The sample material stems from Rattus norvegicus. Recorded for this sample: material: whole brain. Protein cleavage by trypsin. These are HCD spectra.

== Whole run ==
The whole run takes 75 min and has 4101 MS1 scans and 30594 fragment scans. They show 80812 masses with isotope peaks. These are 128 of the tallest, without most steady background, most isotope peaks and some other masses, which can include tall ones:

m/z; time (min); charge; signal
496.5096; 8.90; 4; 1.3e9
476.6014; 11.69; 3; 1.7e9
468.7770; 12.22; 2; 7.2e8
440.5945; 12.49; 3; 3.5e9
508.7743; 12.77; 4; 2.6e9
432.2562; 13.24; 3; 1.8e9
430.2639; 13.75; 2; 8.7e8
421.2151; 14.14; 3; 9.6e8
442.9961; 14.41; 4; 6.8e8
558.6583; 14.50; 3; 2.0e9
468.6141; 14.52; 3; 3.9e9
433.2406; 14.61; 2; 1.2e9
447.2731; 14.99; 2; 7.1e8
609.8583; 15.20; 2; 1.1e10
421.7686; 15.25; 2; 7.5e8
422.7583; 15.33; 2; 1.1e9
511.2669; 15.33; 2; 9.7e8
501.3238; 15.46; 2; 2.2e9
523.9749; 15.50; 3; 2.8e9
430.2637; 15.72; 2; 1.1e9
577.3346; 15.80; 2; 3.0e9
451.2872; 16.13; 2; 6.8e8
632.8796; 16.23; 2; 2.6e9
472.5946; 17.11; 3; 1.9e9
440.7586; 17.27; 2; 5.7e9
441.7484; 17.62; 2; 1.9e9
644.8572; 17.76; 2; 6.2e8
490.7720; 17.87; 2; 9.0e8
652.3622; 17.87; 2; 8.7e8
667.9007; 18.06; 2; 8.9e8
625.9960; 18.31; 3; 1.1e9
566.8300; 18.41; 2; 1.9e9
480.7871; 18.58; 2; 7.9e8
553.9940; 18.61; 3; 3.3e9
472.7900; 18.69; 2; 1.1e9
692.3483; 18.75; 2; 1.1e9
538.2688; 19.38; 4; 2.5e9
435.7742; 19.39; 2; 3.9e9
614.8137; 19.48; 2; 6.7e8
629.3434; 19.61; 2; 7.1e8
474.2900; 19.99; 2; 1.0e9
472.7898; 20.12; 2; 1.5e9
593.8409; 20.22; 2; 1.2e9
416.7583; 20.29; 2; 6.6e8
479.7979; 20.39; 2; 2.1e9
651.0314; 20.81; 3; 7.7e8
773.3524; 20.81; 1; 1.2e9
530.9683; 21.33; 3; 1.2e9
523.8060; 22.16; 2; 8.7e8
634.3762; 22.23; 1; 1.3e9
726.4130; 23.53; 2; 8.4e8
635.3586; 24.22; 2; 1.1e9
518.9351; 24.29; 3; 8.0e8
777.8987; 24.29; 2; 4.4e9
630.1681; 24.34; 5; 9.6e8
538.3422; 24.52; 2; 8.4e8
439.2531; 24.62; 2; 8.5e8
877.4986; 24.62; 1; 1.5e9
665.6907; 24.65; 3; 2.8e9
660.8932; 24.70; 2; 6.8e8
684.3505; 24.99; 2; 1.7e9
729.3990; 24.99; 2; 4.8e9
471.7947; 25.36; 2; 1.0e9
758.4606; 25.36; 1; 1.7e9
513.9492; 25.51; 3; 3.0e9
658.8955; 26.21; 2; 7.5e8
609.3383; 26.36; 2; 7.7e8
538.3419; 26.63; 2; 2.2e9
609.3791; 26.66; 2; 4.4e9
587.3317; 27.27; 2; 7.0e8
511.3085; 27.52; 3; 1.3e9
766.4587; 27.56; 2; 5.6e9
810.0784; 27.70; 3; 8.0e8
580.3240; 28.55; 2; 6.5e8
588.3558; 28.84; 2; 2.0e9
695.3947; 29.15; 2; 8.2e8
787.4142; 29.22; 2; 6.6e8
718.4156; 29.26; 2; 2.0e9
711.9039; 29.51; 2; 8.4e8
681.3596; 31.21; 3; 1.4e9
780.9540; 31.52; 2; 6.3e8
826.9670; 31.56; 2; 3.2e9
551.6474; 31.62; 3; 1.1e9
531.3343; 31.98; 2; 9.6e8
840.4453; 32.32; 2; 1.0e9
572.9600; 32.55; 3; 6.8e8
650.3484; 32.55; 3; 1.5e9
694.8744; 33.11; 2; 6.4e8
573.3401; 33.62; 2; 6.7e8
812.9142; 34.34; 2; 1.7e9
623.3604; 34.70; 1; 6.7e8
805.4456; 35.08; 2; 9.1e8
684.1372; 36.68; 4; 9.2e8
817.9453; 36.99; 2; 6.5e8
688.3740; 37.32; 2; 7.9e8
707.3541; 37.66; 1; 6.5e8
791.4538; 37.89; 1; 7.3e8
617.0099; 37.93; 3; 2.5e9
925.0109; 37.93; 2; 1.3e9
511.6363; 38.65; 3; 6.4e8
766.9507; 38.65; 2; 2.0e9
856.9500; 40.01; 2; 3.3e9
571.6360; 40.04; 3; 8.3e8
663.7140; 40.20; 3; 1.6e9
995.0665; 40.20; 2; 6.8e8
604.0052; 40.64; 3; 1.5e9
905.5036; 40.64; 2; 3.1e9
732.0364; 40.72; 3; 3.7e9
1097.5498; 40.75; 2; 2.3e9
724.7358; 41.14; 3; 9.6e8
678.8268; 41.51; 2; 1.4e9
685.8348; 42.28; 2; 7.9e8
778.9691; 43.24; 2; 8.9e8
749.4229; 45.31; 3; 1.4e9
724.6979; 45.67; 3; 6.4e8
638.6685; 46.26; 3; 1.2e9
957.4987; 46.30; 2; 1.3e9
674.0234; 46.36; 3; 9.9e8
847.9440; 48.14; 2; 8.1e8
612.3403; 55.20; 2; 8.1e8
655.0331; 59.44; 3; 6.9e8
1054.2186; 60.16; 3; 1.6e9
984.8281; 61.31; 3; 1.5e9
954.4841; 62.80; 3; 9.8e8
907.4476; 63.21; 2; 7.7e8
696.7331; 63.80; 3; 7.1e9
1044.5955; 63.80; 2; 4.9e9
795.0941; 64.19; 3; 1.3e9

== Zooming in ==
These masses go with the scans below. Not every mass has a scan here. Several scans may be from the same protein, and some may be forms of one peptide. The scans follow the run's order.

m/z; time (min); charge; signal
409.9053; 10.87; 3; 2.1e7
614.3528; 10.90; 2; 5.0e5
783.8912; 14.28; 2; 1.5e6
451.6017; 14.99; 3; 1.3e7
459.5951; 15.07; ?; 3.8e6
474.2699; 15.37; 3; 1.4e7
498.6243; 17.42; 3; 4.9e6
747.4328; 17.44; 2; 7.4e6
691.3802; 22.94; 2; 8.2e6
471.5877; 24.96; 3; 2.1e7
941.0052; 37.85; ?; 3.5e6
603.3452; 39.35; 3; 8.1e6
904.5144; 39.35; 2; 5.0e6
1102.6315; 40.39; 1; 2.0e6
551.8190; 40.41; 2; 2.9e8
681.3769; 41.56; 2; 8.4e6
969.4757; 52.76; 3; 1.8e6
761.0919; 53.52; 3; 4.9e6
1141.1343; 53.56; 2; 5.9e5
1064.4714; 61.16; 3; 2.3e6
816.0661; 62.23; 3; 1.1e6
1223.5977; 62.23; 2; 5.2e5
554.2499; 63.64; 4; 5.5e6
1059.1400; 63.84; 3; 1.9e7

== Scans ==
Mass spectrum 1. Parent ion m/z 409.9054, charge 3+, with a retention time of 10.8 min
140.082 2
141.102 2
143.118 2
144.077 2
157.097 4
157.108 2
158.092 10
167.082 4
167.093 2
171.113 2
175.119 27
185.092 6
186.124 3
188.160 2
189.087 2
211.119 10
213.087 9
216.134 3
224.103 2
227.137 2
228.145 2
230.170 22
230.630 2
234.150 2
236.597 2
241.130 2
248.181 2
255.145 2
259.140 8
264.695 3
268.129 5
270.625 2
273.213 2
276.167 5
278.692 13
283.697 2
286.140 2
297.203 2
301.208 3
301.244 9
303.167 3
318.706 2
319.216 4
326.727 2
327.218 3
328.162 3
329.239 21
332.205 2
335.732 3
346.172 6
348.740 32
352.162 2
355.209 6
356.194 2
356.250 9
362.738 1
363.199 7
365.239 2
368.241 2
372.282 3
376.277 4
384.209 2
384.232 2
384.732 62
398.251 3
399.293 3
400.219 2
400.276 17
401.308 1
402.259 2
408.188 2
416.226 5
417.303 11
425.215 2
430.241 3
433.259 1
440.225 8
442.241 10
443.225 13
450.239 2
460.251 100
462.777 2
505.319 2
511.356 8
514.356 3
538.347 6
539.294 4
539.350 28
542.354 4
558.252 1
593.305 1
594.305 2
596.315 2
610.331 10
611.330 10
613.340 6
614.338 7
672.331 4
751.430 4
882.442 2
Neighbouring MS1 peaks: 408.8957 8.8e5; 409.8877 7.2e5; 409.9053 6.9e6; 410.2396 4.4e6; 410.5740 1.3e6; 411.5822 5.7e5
Rank 1: (+229.16)-VARPDPSTR
Confidence: secure
Identified fragments: 157.097 is int. PS-CO | 157.108 is y1-H2O | 158.092 is y1-NH3 | 167.082 is int. PS-H2O | 175.119 is y1 | 185.092 is int. PS | 189.087 is int. ST | 213.087 is int. PD | 228.145 is int. AR | 230.170 is whole tag | 230.630 is y4 2+ | 259.140 is y2-NH3 | 268.129 is int. PST-H2O | 276.167 is y2 | 278.692 is b3 2+ | 286.140 is int. PST | 301.244 is a1 | 318.706 is b4-NH3 2+ | 327.218 is b4 2+ | 329.239 is b1 | 346.172 is y3-NH3 | 363.199 is y3 | 372.282 is a2 | 384.732 is b5 2+ | 400.276 is b2 | 433.259 is b6 2+ | 440.225 is int. ARPD | 442.241 is y4-H2O | 443.225 is y4-NH3 | 450.239 is y8 2+ | 460.251 is y4 | 539.350 is b3-NH3 | 558.252 is y5-NH3 | 672.331 is y6 | 751.430 is b5-NH3 | 882.442 is y8-NH3

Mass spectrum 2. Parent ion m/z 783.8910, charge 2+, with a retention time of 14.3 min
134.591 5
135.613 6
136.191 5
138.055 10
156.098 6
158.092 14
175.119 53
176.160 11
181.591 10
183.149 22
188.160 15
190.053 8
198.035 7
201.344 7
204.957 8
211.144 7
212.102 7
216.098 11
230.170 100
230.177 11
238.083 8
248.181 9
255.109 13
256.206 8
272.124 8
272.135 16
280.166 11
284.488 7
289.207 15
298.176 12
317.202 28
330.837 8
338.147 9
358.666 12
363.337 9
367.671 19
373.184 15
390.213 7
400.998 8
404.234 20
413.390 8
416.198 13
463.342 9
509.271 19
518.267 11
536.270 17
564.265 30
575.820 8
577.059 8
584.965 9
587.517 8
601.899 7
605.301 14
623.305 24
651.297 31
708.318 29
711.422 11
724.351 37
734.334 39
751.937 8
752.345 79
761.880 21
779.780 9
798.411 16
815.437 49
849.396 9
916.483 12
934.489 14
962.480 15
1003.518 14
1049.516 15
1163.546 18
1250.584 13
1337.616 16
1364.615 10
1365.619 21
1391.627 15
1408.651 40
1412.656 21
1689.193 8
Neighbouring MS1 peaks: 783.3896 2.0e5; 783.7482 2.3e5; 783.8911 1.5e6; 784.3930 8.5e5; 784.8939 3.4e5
Rank 1: (+229.16)-SSC(+57.02)STPLSQTNR
Confidence: secure
Identified fragments: 158.092 is y1-NH3 | 175.119 is y1 | 183.149 is int. PL-CO | 211.144 is int. PL | 216.098 is int. SQ | 230.170 is whole tag | 272.135 is y2-NH3 | 280.166 is int. PLS-H2O | 289.207 is a1 | 298.176 is int. PLS | 317.202 is b1 | 373.184 is y3-NH3 | 390.213 is y3 | 404.234 is b2 | 518.267 is y4 | 536.270 is a3 | 564.265 is b3 | 605.301 is y5 | 623.305 is a4 | 651.297 is b4 | 724.351 is a5 | 734.334 is b5-H2O | 752.345 is b5 | 798.411 is y7-NH3 | 815.437 is y7 | 849.396 is b6 | 916.483 is y8 | 934.489 is a7 | 962.480 is b7 | 1003.518 is y9 | 1049.516 is b8 | 1163.546 is y10 | 1250.584 is y11

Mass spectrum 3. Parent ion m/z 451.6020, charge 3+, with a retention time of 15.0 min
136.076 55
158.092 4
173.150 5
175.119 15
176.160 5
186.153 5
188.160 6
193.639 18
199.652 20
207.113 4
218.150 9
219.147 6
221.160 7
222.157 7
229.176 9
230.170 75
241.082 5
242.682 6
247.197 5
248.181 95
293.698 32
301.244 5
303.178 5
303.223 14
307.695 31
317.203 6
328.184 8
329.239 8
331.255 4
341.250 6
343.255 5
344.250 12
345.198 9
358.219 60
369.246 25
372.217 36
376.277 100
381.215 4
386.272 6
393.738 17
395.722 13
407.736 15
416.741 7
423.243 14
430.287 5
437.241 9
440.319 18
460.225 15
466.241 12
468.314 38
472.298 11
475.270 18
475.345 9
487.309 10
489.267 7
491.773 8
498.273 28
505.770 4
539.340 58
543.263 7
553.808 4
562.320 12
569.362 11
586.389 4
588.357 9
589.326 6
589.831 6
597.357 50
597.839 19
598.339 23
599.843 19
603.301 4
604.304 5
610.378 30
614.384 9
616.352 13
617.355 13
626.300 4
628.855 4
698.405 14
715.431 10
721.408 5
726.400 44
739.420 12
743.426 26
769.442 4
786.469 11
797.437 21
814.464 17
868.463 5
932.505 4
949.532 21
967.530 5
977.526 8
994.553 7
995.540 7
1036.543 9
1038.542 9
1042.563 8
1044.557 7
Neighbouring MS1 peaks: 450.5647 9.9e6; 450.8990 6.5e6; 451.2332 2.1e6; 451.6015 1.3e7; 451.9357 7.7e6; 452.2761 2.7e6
Rank 1: (+229.16)-RVEEAYK(+229.16)
Confidence: secure
Identified fragments: 136.076 is immonium Y | 193.639 is b1 2+ | 230.170 is whole tag | 307.695 is b3 2+ | 372.217 is b4 2+ | 376.277 is y1 | 386.272 is b1 | 407.736 is b5 2+ | 468.314 is b2-NH3 | 489.267 is b6 2+ | 539.340 is y2 | 586.389 is a3 | 597.357 is b3-NH3 | 610.378 is y3 | 614.384 is b3 | 715.431 is a4 | 721.408 is y4-H2O | 726.400 is b4-NH3 | 739.420 is y4 | 743.426 is b4 | 786.469 is a5 | 797.437 is b5-NH3 | 814.464 is b5 | 868.463 is y5 | 949.532 is a6 | 967.530 is y6 | 977.526 is b6

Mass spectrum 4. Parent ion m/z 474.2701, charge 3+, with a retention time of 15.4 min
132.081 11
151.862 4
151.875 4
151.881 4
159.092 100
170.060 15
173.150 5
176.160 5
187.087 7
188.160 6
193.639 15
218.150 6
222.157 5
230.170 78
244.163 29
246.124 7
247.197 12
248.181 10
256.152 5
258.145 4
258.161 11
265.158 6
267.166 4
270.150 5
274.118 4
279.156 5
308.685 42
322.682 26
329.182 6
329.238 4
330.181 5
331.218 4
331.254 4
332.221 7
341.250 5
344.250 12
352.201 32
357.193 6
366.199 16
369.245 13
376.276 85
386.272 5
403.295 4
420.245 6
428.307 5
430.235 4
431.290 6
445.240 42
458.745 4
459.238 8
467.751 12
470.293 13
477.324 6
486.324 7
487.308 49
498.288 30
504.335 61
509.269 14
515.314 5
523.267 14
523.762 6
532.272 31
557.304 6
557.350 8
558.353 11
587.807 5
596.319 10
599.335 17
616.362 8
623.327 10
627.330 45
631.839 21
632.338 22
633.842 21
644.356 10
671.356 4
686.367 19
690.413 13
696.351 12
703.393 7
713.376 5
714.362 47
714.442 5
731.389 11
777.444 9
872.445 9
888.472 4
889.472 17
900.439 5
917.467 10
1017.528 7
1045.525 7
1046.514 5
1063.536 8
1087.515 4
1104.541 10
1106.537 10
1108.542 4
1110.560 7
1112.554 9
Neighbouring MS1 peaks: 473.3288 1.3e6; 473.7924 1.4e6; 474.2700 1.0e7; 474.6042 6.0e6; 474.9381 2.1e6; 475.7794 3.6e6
Rank 1: (+229.16)-REESWQK(+229.16)
Confidence: secure
Identified fragments: 159.092 is immonium W | 193.639 is b1 2+ | 230.170 is whole tag | 246.124 is int. SW-CO | 258.161 is b2 2+ | 274.118 is int. SW | 322.682 is b3 2+ | 357.193 is b4-H2O 2+ | 366.199 is b4 2+ | 376.276 is y1 | 386.272 is b1 | 459.238 is b5 2+ | 486.324 is y2-H2O | 487.308 is y2-NH3 | 498.288 is b2-NH3 | 504.335 is y2 | 509.269 is y6-H2O 2+ | 515.314 is b2 | 523.267 is b6 2+ | 616.362 is a3 | 627.330 is b3-NH3 | 644.356 is b3 | 690.413 is y3 | 703.393 is a4 | 713.376 is b4-H2O | 714.362 is b4-NH3 | 731.389 is b4 | 777.444 is y4 | 888.472 is y5-H2O | 889.472 is a5 | 900.439 is b5-NH3 | 917.467 is b5 | 1017.528 is y6-H2O | 1045.525 is b6

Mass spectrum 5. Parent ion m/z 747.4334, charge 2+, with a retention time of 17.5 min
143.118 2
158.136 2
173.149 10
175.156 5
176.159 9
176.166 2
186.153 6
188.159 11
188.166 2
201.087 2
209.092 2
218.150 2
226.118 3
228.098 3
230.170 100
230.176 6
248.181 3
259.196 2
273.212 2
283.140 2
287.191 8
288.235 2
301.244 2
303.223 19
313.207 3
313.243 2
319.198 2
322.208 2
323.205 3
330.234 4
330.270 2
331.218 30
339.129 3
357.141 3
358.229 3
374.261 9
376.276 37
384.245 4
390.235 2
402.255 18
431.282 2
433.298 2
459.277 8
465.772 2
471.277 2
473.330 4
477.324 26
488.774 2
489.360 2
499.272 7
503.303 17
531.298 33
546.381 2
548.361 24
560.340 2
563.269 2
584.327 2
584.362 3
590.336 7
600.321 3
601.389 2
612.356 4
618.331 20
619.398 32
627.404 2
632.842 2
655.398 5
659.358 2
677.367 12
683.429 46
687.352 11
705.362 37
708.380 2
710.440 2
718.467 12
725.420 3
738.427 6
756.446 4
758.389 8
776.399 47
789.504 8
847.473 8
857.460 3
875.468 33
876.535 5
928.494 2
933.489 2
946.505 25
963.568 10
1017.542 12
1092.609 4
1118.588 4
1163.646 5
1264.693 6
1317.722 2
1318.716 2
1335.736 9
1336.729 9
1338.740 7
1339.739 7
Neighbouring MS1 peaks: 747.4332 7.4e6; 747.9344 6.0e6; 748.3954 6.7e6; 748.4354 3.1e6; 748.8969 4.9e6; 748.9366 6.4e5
Rank 1: (+229.16)-TAESSAVAATK(+229.16)
Confidence: secure
Identified fragments: 201.087 is int. AE | 230.170 is whole tag | 303.223 is a1 | 331.218 is b1 | 374.261 is a2 | 376.276 is y1 | 384.245 is b2-H2O | 402.255 is b2 | 477.324 is y2 | 503.303 is a3 | 531.298 is b3 | 548.361 is y3 | 590.336 is a4 | 600.321 is b4-H2O | 601.389 is y4-H2O | 618.331 is b4 | 619.398 is y4 | 677.367 is a5 | 687.352 is b5-H2O | 705.362 is b5 | 718.467 is y5 | 738.427 is p-H2O 2+ | 758.389 is b6-H2O | 776.399 is b6 | 789.504 is y6 | 847.473 is a7 | 857.460 is b7-H2O | 875.468 is b7 | 876.535 is y7 | 928.494 is b8-H2O | 946.505 is b8 | 963.568 is y8 | 1017.542 is b9 | 1092.609 is y9 | 1118.588 is b10 | 1163.646 is y10

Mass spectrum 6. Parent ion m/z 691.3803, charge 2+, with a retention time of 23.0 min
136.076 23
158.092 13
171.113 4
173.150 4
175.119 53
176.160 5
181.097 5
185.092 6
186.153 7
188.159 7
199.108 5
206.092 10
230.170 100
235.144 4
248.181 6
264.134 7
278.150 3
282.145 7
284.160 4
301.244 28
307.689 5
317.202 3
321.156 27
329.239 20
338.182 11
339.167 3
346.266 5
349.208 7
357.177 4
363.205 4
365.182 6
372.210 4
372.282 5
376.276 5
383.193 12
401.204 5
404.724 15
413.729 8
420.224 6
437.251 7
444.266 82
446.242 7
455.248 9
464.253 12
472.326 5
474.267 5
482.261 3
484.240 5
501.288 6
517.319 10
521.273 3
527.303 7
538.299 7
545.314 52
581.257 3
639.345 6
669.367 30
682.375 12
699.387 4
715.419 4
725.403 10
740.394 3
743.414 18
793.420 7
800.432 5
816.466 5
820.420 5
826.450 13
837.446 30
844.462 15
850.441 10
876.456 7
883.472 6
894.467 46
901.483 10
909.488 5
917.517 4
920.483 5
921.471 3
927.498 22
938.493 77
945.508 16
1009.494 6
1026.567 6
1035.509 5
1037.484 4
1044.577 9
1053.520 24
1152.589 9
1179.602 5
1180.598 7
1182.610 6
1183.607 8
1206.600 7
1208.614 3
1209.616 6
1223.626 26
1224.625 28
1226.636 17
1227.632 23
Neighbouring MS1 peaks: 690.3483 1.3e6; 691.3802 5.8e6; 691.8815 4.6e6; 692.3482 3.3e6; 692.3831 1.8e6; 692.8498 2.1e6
Rank 1: (+229.16)-VDTPTTTVYR
Confidence: secure
Identified fragments: 136.076 is immonium Y | 158.092 is y1-NH3 | 171.113 is int. TP-CO | 175.119 is y1 | 181.097 is int. TP-H2O | 199.108 is int. TP | 230.170 is whole tag | 301.244 is a1 | 321.156 is y2-NH3 | 329.239 is b1 | 338.182 is y2 | 401.204 is int. TPTT | 420.224 is y3-NH3 | 437.251 is y3 | 444.266 is b2 | 517.319 is a3 | 521.273 is y4-NH3 | 527.303 is b3-H2O | 538.299 is y4 | 545.314 is b3 | 639.345 is y5 | 682.375 is p-H2O 2+ | 715.419 is a5 | 725.403 is b5-H2O | 740.394 is y6 | 743.414 is b5 | 816.466 is a6 | 820.420 is y7-NH3 | 826.450 is b6-H2O | 837.446 is y7 | 844.462 is b6 | 917.517 is a7 | 920.483 is y8-H2O | 921.471 is y8-NH3 | 927.498 is b7-H2O | 938.493 is y8 | 945.508 is b7 | 1026.567 is b8-H2O | 1035.509 is y9-H2O | 1044.577 is b8 | 1053.520 is y9

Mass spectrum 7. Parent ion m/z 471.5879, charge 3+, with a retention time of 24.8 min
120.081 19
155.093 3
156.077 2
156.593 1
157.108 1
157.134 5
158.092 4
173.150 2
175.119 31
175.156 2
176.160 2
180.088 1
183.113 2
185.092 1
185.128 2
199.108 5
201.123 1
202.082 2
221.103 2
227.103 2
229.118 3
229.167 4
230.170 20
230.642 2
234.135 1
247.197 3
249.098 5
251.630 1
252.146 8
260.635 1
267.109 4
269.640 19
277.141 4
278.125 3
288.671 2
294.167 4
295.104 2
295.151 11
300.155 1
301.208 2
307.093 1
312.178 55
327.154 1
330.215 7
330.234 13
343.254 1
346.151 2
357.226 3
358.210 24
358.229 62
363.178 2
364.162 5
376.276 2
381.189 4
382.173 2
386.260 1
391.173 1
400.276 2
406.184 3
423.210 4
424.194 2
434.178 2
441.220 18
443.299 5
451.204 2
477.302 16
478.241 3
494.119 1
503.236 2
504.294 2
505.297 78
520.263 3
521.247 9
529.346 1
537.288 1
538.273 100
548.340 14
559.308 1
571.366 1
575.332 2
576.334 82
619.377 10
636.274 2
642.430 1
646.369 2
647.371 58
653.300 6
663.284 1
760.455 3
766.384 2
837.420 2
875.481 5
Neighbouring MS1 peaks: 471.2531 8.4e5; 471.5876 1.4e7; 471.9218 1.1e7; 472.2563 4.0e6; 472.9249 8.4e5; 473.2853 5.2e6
Rank 1: (+229.16)-QFAALDPEHR
Confidence: secure
Identified fragments: 120.081 is immonium F | 156.593 is y2 2+ | 157.108 is y1-H2O | 157.134 is int. AL-CO | 158.092 is y1-NH3 | 175.119 is y1 | 185.128 is int. AL | 199.108 is int. PE-CO | 201.123 is int. LD-CO | 227.103 is int. PE | 229.118 is int. LD | 230.170 is whole tag | 249.098 is int. EH-H2O | 260.635 is y4-H2O 2+ | 267.109 is int. EH | 269.640 is y4 2+ | 294.167 is y2-H2O | 295.151 is y2-NH3 | 300.155 is int. ALD | 312.178 is y2 | 327.154 is y5 2+ | 330.234 is a1 | 346.151 is int. PEH-H2O | 358.229 is b1 | 364.162 is int. PEH | 423.210 is y3-H2O | 424.194 is y3-NH3 | 441.220 is y3 | 477.302 is a2 | 505.297 is b2 | 520.263 is y4-H2O | 521.247 is y4-NH3 | 538.273 is y4 | 548.340 is a3 | 559.308 is b3-NH3 | 576.334 is b3 | 619.377 is a4 | 636.274 is y5-NH3 | 647.371 is b4 | 653.300 is y5 | 760.455 is b5 | 766.384 is y6 | 837.420 is y7 | 875.481 is b6

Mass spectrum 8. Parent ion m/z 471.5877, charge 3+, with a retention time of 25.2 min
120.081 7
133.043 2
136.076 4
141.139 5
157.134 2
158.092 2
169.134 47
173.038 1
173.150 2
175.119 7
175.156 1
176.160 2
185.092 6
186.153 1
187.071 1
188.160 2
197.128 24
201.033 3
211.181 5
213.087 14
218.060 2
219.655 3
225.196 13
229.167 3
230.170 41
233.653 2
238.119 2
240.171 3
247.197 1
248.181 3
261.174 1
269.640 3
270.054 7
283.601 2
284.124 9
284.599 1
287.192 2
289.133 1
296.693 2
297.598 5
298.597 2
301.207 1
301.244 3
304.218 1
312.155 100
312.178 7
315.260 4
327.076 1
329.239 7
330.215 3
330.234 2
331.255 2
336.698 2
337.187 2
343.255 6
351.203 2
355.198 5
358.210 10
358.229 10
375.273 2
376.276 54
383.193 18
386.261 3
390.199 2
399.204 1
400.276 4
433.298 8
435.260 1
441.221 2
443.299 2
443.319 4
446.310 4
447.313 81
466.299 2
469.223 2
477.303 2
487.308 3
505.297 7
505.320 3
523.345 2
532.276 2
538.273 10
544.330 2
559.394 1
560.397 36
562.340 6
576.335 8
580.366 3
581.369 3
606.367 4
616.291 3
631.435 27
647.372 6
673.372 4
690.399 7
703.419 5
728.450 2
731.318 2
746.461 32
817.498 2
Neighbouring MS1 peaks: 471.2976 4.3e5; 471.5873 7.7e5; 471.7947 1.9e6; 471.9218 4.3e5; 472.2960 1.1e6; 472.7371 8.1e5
Same precursor as scan 7 and at about the same time. The peaks in common include that scan's b2, b3, b4, y1, y2, y3, y4 and y4 2+.
Rank 1: (+229.16)-QFAALDPEHR
Confidence: probable
Identified fragments: 120.081 is immonium F | 158.092 is y1-NH3 | 175.119 is y1 | 230.170 is whole tag | 269.640 is y4 2+ | 312.178 is y2 | 330.234 is a1 | 358.229 is b1 | 441.221 is y3 | 477.303 is a2 | 505.297 is b2 | 538.273 is y4 | 576.335 is b3 | 647.372 is b4

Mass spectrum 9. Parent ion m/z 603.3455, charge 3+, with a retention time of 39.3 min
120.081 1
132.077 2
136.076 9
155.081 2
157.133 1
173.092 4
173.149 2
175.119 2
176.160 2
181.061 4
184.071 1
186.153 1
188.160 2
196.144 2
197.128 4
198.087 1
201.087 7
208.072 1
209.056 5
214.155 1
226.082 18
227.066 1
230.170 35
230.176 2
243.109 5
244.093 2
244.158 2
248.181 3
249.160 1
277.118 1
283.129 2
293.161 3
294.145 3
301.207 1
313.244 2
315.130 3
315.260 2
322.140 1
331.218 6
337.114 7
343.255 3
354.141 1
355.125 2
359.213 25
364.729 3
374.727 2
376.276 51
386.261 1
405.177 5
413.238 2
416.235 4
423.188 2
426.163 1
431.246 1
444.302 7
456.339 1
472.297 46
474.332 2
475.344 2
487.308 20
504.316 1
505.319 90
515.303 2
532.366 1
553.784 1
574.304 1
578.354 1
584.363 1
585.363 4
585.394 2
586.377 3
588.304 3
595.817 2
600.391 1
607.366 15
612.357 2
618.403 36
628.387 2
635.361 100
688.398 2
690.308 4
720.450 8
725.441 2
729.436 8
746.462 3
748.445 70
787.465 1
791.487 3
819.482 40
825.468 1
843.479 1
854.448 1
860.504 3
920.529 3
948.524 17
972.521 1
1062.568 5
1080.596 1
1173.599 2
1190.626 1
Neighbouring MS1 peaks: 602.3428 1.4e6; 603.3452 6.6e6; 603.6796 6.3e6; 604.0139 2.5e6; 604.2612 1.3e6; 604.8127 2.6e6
Rank 1: (+229.16)-ELYLAENQIEK(+229.16)
Confidence: secure
Identified fragments: 136.076 is immonium Y | 173.092 is int. AE-CO | 201.087 is int. AE | 226.082 is int. EN-H2O | 230.170 is whole tag | 243.109 is int. NQ | 244.093 is int. EN | 244.158 is y2-H2O 2+ | 315.130 is int. AEN | 331.218 is a1 | 359.213 is b1 | 364.729 is y4-H2O 2+ | 376.276 is y1 | 444.302 is a2 | 472.297 is b2 | 487.308 is y2-H2O | 505.319 is y2 | 600.391 is y3-H2O | 607.366 is a3 | 618.403 is y3 | 635.361 is b3 | 720.450 is a4 | 729.436 is y4-NH3 | 746.462 is y4 | 748.445 is b4 | 791.487 is a5 | 819.482 is b5 | 843.479 is y5-NH3 | 860.504 is y5 | 920.529 is a6 | 948.524 is b6 | 972.521 is y6-NH3 | 1062.568 is b7 | 1173.599 is b8-NH3 | 1190.626 is b8

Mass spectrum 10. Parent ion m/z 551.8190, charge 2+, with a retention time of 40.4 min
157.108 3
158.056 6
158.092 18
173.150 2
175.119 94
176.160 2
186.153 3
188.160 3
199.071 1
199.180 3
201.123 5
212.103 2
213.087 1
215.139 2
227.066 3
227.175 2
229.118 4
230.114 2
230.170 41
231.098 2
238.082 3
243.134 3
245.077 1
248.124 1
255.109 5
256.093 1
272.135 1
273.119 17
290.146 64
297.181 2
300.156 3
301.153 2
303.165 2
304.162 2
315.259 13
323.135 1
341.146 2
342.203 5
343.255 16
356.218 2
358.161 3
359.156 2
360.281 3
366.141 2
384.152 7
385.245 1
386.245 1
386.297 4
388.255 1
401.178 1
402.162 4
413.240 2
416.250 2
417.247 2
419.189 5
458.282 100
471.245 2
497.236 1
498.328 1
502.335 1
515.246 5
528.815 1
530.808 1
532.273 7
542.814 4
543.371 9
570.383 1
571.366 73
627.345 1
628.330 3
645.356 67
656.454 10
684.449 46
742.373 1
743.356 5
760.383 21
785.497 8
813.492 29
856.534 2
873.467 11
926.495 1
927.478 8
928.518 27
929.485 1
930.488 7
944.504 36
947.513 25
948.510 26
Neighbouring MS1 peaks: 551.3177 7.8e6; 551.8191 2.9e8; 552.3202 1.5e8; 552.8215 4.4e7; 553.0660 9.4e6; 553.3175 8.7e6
Rank 1: (+229.16)-LDLLEDR
Confidence: secure
Identified fragments: 157.108 is y1-H2O | 158.092 is y1-NH3 | 175.119 is y1 | 199.180 is int. LL-CO | 201.123 is int. DL-CO | 215.139 is int. LE-CO | 227.066 is int. ED-H2O | 227.175 is int. LL | 229.118 is int. DL | 230.170 is whole tag | 243.134 is int. LE | 245.077 is int. ED | 272.135 is y2-H2O | 273.119 is y2-NH3 | 290.146 is y2 | 315.259 is a1 | 342.203 is int. DLL | 343.255 is b1 | 356.218 is int. LLE | 358.161 is int. LED | 401.178 is y3-H2O | 402.162 is y3-NH3 | 419.189 is y3 | 458.282 is b2 | 471.245 is int. DLLE | 515.246 is y4-NH3 | 532.273 is y4 | 542.814 is p-H2O 2+ | 543.371 is a3 | 571.366 is b3 | 627.345 is y5-H2O | 628.330 is y5-NH3 | 645.356 is y5 | 656.454 is a4 | 684.449 is b4 | 742.373 is y6-H2O | 743.356 is y6-NH3 | 760.383 is y6 | 785.497 is a5 | 813.492 is b5 | 928.518 is b6

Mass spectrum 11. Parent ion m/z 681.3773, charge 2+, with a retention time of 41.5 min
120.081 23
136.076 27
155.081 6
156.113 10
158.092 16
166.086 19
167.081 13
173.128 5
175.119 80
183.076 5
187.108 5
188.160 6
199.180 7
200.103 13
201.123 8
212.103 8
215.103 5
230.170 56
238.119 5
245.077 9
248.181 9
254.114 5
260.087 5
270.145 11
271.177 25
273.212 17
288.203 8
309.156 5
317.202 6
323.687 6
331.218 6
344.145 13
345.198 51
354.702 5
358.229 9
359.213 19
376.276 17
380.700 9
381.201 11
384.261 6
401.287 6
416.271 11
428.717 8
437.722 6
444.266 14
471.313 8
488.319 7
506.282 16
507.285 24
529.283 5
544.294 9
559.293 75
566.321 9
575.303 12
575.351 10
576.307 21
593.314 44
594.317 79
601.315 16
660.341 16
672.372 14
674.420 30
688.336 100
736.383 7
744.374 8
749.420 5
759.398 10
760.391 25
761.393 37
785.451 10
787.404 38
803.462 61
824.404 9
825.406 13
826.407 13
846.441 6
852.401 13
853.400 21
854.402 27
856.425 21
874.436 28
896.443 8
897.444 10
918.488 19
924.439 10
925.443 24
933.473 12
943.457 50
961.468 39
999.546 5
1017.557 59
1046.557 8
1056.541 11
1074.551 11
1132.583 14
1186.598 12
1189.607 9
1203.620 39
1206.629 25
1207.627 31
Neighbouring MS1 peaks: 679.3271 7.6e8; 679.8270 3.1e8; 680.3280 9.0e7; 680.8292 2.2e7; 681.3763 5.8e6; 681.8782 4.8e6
Rank 1: (+229.16)-DVDEVSSLLR
Confidence: secure
Identified fragments: 158.092 is y1-NH3 | 173.128 is int. SL-CO | 175.119 is y1 | 187.108 is int. VS | 201.123 is int. SL | 215.103 is int. VD | 230.170 is whole tag | 245.077 is int. DE | 271.177 is y2-NH3 | 288.203 is y2 | 317.202 is a1 | 344.145 is int. VDE | 345.198 is b1 | 384.261 is y3-NH3 | 401.287 is y3 | 416.271 is a2 | 444.266 is b2 | 488.319 is y4 | 559.293 is b3 | 575.351 is y5 | 660.341 is a4 | 672.372 is p-H2O 2+ | 674.420 is y6 | 688.336 is b4 | 785.451 is y7-H2O | 787.404 is b5 | 803.462 is y7 | 846.441 is a6 | 856.425 is b6-H2O | 874.436 is b6 | 918.488 is y8 | 933.473 is a7 | 943.457 is b7-H2O | 961.468 is b7 | 999.546 is y9-H2O | 1017.557 is y9 | 1046.557 is a8 | 1056.541 is b8-H2O | 1074.551 is b8

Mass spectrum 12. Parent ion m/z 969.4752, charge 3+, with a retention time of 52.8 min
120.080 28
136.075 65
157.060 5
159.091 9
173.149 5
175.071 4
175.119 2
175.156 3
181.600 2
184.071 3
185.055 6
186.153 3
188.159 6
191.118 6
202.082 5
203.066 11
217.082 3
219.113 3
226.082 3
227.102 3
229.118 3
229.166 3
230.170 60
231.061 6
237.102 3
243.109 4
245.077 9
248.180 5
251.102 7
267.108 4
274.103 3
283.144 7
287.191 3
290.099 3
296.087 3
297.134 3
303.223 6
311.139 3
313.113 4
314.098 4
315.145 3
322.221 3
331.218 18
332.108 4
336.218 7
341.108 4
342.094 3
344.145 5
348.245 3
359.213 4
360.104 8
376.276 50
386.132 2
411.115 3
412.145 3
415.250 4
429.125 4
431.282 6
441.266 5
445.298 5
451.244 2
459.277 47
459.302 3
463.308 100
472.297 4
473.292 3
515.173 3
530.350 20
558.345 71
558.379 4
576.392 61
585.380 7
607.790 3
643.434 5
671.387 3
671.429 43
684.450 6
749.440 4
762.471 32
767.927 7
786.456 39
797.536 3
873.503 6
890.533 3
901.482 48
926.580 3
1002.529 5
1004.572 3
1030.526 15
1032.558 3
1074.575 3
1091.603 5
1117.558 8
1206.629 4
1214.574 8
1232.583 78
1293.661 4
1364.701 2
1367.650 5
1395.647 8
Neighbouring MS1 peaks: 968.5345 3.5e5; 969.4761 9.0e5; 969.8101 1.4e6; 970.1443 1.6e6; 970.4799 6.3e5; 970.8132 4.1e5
Rank 1: (+229.16)-TQVIDDESDYFASDSNQWLSK(+229.16)
Confidence: secure
Identified fragments: 120.080 is immonium F | 136.075 is immonium Y | 159.091 is immonium W | 175.071 is int. SD-CO | 184.071 is int. SN-H2O | 185.055 is int. SD-H2O | 191.118 is int. FA-CO | 202.082 is int. SN | 203.066 is int. SD | 217.082 is int. ES | 219.113 is int. FA | 229.118 is int. ID | 230.170 is whole tag | 231.061 is int. DD | 243.109 is int. NQ | 245.077 is int. DE | 274.103 is int. ASD | 283.144 is int. YF-CO | 290.099 is int. SDS | 303.223 is a1 | 311.139 is int. YF | 314.098 is int. DES-H2O | 315.145 is int. QW | 331.218 is b1 | 332.108 is int. DES | 342.094 is int. DDE-H2O | 344.145 is int. IDD | 360.104 is int. DDE | 376.276 is y1 | 431.282 is a2 | 441.266 is b2-H2O | 445.298 is y2-H2O | 459.277 is b2 | 463.308 is y2 | 530.350 is a3 | 558.345 is b3 | 558.379 is y3-H2O | 576.392 is y3 | 643.434 is a4 | 671.429 is b4 | 762.471 is y4 | 786.456 is b5 | 873.503 is y5-NH3 | 890.533 is y5 | 901.482 is b6 | 1002.529 is a7 | 1004.572 is y6 | 1030.526 is b7 | 1074.575 is y7-NH3 | 1091.603 is y7 | 1117.558 is b8 | 1206.629 is y8 | 1214.574 is b9-H2O | 1232.583 is b9 | 1293.661 is y9 | 1364.701 is y10 | 1367.650 is a10 | 1395.647 is b10
Likely also present: (+229.16)-ELLVIELSDNPGVHEPGEPEFK(+229.16), charge 3, m/z 969.52; its peaks: 472.297 is b2 | 585.380 is b3 | 684.450 is b4 | 749.440 is y4 | 797.536 is b5 | 926.580 is b6 | 1032.558 is y7

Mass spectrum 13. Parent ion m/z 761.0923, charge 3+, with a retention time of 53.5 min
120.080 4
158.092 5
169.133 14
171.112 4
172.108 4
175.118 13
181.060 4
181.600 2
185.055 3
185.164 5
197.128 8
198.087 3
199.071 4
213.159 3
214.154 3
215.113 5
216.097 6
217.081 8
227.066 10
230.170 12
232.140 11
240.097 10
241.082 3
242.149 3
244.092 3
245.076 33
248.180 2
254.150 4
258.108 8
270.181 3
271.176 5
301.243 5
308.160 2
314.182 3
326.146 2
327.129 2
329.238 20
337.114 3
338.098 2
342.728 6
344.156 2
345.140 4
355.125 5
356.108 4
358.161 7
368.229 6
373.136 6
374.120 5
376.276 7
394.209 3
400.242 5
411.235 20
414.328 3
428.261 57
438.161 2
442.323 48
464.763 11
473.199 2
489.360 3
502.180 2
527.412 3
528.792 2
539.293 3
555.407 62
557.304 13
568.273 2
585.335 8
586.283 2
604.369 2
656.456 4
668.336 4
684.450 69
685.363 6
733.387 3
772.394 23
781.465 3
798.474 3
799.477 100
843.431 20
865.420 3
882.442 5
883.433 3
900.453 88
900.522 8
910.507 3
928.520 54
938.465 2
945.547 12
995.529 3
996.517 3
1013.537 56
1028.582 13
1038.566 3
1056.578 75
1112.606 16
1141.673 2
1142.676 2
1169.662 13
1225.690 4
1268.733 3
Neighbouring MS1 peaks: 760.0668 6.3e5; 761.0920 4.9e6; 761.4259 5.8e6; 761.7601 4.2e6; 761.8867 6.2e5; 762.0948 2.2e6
Rank 1: (+229.16)-VIIEDEQLVLGASQEPVGR
Confidence: secure
Identified fragments: 158.092 is y1-NH3 | 169.133 is int. PV-CO | 171.112 is int. LG | 175.118 is y1 | 185.164 is int. LV-CO | 197.128 is int. PV | 198.087 is int. SQ-H2O | 213.159 is int. LV | 214.154 is int. QL-CO | 215.113 is y2-NH3 | 216.097 is int. SQ | 217.081 is int. ED-CO | 227.066 is int. ED-H2O | 230.170 is whole tag | 232.140 is y2 | 240.097 is int. EQ-H2O | 242.149 is int. QL | 245.076 is int. ED | 254.150 is int. PVG | 258.108 is int. EQ | 270.181 is int. VLG | 301.243 is a1 | 314.182 is y3-NH3 | 327.129 is int. SQE-H2O | 329.238 is b1 | 344.156 is int. GASQ | 345.140 is int. SQE | 355.125 is int. DEQ-H2O | 356.108 is int. EDE-H2O | 358.161 is int. IED | 373.136 is int. DEQ | 374.120 is int. EDE | 411.235 is y4-NH3 | 414.328 is a2 | 428.261 is y4 | 442.323 is b2 | 502.180 is int. EDEQ | 527.412 is a3 | 539.293 is y5-H2O | 555.407 is b3 | 557.304 is y5 | 656.456 is a4 | 668.336 is y6-NH3 | 684.450 is b4 | 685.363 is y6 | 733.387 is y14-NH3 2+ | 772.394 is y7 | 781.465 is b5-H2O | 799.477 is b5 | 843.431 is y8 | 882.442 is y9-H2O | 883.433 is y9-NH3 | 900.453 is y9 | 900.522 is a6 | 910.507 is b6-H2O | 928.520 is b6 | 995.529 is y10-H2O | 996.517 is y10-NH3 | 1013.537 is y10 | 1028.582 is a7 | 1038.566 is b7-H2O | 1056.578 is b7 | 1112.606 is y11 | 1141.673 is a8 | 1142.676 is a8 iso1 | 1169.662 is b8 | 1225.690 is y12 | 1268.733 is b9

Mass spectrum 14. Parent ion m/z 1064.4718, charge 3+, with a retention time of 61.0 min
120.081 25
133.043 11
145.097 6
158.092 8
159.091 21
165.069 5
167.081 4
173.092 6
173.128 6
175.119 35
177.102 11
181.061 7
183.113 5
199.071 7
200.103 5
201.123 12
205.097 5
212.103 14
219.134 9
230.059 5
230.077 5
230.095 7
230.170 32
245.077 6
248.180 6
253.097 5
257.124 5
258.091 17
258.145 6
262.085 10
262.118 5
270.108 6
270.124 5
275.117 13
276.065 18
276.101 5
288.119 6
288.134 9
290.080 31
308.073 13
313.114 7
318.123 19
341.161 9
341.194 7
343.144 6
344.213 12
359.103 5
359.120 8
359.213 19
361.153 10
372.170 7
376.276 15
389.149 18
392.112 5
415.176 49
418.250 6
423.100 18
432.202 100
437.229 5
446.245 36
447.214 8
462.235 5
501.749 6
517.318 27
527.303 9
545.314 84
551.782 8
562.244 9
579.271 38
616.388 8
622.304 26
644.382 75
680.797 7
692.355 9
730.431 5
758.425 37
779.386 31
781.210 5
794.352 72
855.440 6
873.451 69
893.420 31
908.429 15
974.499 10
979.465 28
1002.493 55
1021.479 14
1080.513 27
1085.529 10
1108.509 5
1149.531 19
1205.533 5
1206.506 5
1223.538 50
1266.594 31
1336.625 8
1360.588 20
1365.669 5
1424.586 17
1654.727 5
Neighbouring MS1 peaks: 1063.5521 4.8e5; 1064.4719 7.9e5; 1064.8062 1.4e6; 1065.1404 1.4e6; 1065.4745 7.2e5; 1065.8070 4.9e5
Rank 1: (+229.16)-ESVVNDEM(+15.99)C(+57.02)DIC(+57.02)EVWTAESLFPC(+57.02)R
Confidence: secure
Identified fragments: 120.081 is immonium F | 133.043 is immonium C(cam) | 145.097 is int. TA-CO | 158.092 is y1-NH3 | 159.091 is immonium W | 173.092 is int. TA | 173.128 is int. SL-CO | 175.119 is y1 | 183.113 is int. SL-H2O | 201.123 is int. SL | 230.077 is int. ND | 230.095 is int. PC(+57.02)-CO | 230.170 is whole tag | 245.077 is int. DE | 258.091 is int. PC(+57.02) | 262.085 is int. C(+57.02)E-CO | 270.108 is int. AES-H2O | 270.124 is int. WT-H2O | 276.065 is int. C(+57.02)D | 288.119 is int. AES | 288.134 is int. WT | 290.080 is int. C(+57.02)E | 308.073 is int. M(+15.99)C(+57.02) | 318.123 is y2-NH3 | 359.120 is int. NDE | 359.213 is b1 | 389.149 is int. C(+57.02)DI | 392.112 is int. DEM(+15.99) | 415.176 is y3-NH3 | 418.250 is a2 | 423.100 is int. M(+15.99)C(+57.02)D | 432.202 is y3 | 446.245 is b2 | 517.318 is a3 | 527.303 is b3-H2O | 545.314 is b3 | 562.244 is y4-NH3 | 579.271 is y4 | 616.388 is a4 | 644.382 is b4 | 692.355 is y5 | 730.431 is a5 | 758.425 is b5 | 779.386 is y6 | 855.440 is b6-H2O | 873.451 is b6 | 908.429 is y7 | 974.499 is a7 | 979.465 is y8 | 1002.493 is b7 | 1080.513 is y9 | 1085.529 is b8-CH4SO | 1149.531 is b8 | 1266.594 is y10 | 1360.588 is b10-CH4SO | 1365.669 is y11 | 1424.586 is b10 | 1654.727 is y13

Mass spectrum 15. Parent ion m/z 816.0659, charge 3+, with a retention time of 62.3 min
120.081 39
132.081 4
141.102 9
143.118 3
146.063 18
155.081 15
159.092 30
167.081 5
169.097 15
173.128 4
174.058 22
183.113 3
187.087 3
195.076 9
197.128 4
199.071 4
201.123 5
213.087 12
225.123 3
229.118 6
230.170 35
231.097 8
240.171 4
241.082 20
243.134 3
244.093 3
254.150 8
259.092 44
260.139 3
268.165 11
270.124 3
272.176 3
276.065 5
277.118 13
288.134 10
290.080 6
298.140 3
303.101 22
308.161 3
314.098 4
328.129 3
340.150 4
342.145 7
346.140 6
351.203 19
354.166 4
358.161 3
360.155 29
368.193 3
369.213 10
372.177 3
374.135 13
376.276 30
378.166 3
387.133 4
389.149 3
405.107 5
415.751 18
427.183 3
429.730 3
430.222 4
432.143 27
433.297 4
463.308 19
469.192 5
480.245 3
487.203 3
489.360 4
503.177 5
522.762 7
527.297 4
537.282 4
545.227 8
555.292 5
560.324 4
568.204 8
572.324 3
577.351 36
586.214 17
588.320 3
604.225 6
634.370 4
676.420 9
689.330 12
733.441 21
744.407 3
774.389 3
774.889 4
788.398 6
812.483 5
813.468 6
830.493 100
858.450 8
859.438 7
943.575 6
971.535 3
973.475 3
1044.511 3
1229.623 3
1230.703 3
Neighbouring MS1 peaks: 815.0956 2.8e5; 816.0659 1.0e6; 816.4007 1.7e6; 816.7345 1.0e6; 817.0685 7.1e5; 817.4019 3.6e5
Rank 1: (+42.01)-MEELDC(+57.02)EPAVTWIPGVNSK(+229.16)
Confidence: secure
Identified fragments: 146.063 is a1 | 159.092 is immonium W | 174.058 is b1 | 230.170 is whole tag | 254.150 is int. PGV | 268.165 is int. PAV | 298.140 is int. EPA | 303.101 is b2 | 340.150 is int. ELD-H2O | 354.166 is int. EEL-H2O | 358.161 is int. ELD | 368.193 is int. PGVN | 369.213 is int. PAVT | 372.177 is int. EEL | 376.276 is y1 | 387.133 is int. C(+57.02)EP | 389.149 is int. LDC(+57.02) | 405.107 is int. DC(+57.02)E | 415.751 is y6 2+ | 432.143 is b3 | 463.308 is y2 | 487.203 is int. EELD | 545.227 is b4 | 555.292 is int. PAVTW | 560.324 is y3-NH3 | 577.351 is y3 | 676.420 is y4 | 733.441 is y5 | 812.483 is y6-H2O | 813.468 is y6-NH3 | 830.493 is y6 | 943.575 is y7 | 1230.703 is y9

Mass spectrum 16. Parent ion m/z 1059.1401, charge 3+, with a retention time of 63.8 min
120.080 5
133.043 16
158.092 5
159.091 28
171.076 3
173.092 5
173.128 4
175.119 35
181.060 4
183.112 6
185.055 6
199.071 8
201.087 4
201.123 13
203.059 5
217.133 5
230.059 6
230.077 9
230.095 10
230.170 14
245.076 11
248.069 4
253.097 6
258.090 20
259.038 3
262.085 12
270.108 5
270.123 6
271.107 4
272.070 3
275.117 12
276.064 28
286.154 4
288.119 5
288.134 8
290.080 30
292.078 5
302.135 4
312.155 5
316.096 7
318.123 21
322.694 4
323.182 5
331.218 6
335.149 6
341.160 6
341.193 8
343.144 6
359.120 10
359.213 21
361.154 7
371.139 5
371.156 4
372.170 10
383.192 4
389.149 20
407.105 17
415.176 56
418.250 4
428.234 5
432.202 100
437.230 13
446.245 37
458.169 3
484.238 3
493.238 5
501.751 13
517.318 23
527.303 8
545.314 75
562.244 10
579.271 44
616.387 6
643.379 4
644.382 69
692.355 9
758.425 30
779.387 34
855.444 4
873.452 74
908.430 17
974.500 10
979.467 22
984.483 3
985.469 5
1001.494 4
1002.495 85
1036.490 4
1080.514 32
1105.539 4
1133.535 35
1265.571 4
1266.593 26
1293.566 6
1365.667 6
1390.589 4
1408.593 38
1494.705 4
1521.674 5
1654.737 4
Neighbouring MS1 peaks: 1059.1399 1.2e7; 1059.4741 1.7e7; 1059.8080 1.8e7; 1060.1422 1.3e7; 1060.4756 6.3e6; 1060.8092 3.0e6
Against scan 14, this peptide measures about 16.00 Da lighter. Recurring here: that scan's y5, y6, y7, y8, y9, y10, y11 and y13. Moved by the same mass: scan 14's b8 to 1133.535, b10 to 1408.593.
Rank 1: (+229.16)-ESVVNDEMC(+57.02)DIC(+57.02)EVWTAESLFPC(+57.02)R
Confidence: secure
Identified fragments: 120.080 is immonium F | 133.043 is immonium C(cam) | 158.092 is y1-NH3 | 159.091 is immonium W | 173.092 is int. TA | 173.128 is int. SL-CO | 175.119 is y1 | 183.112 is int. SL-H2O | 201.087 is int. AE | 201.123 is int. SL | 230.077 is int. ND | 230.095 is int. PC(+57.02)-CO | 230.170 is whole tag | 245.076 is int. DE | 248.069 is int. C(+57.02)D-CO | 258.090 is int. PC(+57.02) | 262.085 is int. C(+57.02)E-CO | 270.108 is int. AES-H2O | 270.123 is int. WT-H2O | 272.070 is int. C(+57.02)E-H2O | 276.064 is int. C(+57.02)D | 286.154 is int. VW | 288.119 is int. AES | 288.134 is int. WT | 290.080 is int. C(+57.02)E | 292.078 is int. MC(+57.02) | 302.135 is int. TAE | 318.123 is y2-NH3 | 331.218 is a1 | 335.149 is y2 | 359.120 is int. NDE | 359.213 is b1 | 389.149 is int. C(+57.02)DI | 407.105 is int. MC(+57.02)D | 415.176 is y3-NH3 | 418.250 is a2 | 428.234 is b2-H2O | 432.202 is y3 | 446.245 is b2 | 517.318 is a3 | 527.303 is b3-H2O | 545.314 is b3 | 562.244 is y4-NH3 | 579.271 is y4 | 616.387 is a4 | 644.382 is b4 | 692.355 is y5 | 758.425 is b5 | 779.387 is y6 | 855.444 is b6-H2O | 873.452 is b6 | 908.430 is y7 | 974.500 is a7 | 979.467 is y8 | 984.483 is b7-H2O | 985.469 is b7-NH3 | 1002.495 is b7 | 1080.514 is y9 | 1105.539 is a8 | 1133.535 is b8 | 1265.571 is a9 | 1266.593 is y10 | 1293.566 is b9 | 1365.667 is y11 | 1390.589 is b10-H2O | 1408.593 is b10 | 1494.705 is y12 | 1521.674 is b11 | 1654.737 is y13

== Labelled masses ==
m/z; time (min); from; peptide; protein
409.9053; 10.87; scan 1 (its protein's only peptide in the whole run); (+229.16)-VARPDPSTR; Arhgap23 (rests on one peptide)
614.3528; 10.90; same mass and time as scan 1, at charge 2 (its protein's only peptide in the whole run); (+229.16)-VARPDPSTR; Arhgap23 (rests on one peptide)
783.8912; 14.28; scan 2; (+229.16)-SSC(+57.02)STPLSQTNR; Eif4enif1
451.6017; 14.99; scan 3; (+229.16)-RVEEAYK(+229.16); Cert1
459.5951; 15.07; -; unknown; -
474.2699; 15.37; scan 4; (+229.16)-REESWQK(+229.16); Cert1
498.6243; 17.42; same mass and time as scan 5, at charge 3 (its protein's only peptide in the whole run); (+229.16)-TAESSAVAATK(+229.16); Ndufa7 (rests on one peptide)
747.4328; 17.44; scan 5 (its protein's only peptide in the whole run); (+229.16)-TAESSAVAATK(+229.16); Ndufa7 (rests on one peptide)
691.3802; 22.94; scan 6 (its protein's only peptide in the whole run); (+229.16)-VDTPTTTVYR; Tars3 (rests on one peptide)
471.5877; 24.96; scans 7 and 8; (+229.16)-QFAALDPEHR; Phf24
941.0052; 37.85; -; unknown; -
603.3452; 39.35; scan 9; (+229.16)-ELYLAENQIEK(+229.16); Lrrc40
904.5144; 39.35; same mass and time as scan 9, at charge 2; (+229.16)-ELYLAENQIEK(+229.16); Lrrc40
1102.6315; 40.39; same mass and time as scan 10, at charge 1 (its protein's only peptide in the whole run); (+229.16)-LDLLEDR; Ganab (rests on one peptide)
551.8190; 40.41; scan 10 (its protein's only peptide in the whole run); (+229.16)-LDLLEDR; Ganab (rests on one peptide)
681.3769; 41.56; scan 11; (+229.16)-DVDEVSSLLR; Cct8
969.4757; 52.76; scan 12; (+229.16)-TQVIDDESDYFASDSNQWLSK(+229.16); Trip4
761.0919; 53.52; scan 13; (+229.16)-VIIEDEQLVLGASQEPVGR; Twf2
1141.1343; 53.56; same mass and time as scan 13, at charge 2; (+229.16)-VIIEDEQLVLGASQEPVGR; Twf2
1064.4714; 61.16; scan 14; (+229.16)-ESVVNDEM(+15.99)C(+57.02)DIC(+57.02)EVWTAESLFPC(+57.02)R; Phf24
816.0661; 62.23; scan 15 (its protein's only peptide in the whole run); (+42.01)-MEELDC(+57.02)EPAVTWIPGVNSK(+229.16); Nup85 (rests on one peptide)
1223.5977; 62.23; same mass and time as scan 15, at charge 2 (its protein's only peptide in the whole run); (+42.01)-MEELDC(+57.02)EPAVTWIPGVNSK(+229.16); Nup85 (rests on one peptide)
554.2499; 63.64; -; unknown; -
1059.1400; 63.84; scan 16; (+229.16)-ESVVNDEMC(+57.02)DIC(+57.02)EVWTAESLFPC(+57.02)R; Phf24

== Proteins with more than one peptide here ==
- Scans 3 and 4: 2 peptides of Ceramide transfer protein (Cert1, D4ACN6). These scans cover residues 396-402 and 413-419 of its 751 residues.
- Scans 7, 8, 14 and 16: 2 peptides of PHD finger protein 24 (Phf24, A0A8I6GMB9). These scans cover residues 125-148 and 251-260 of its 400 residues.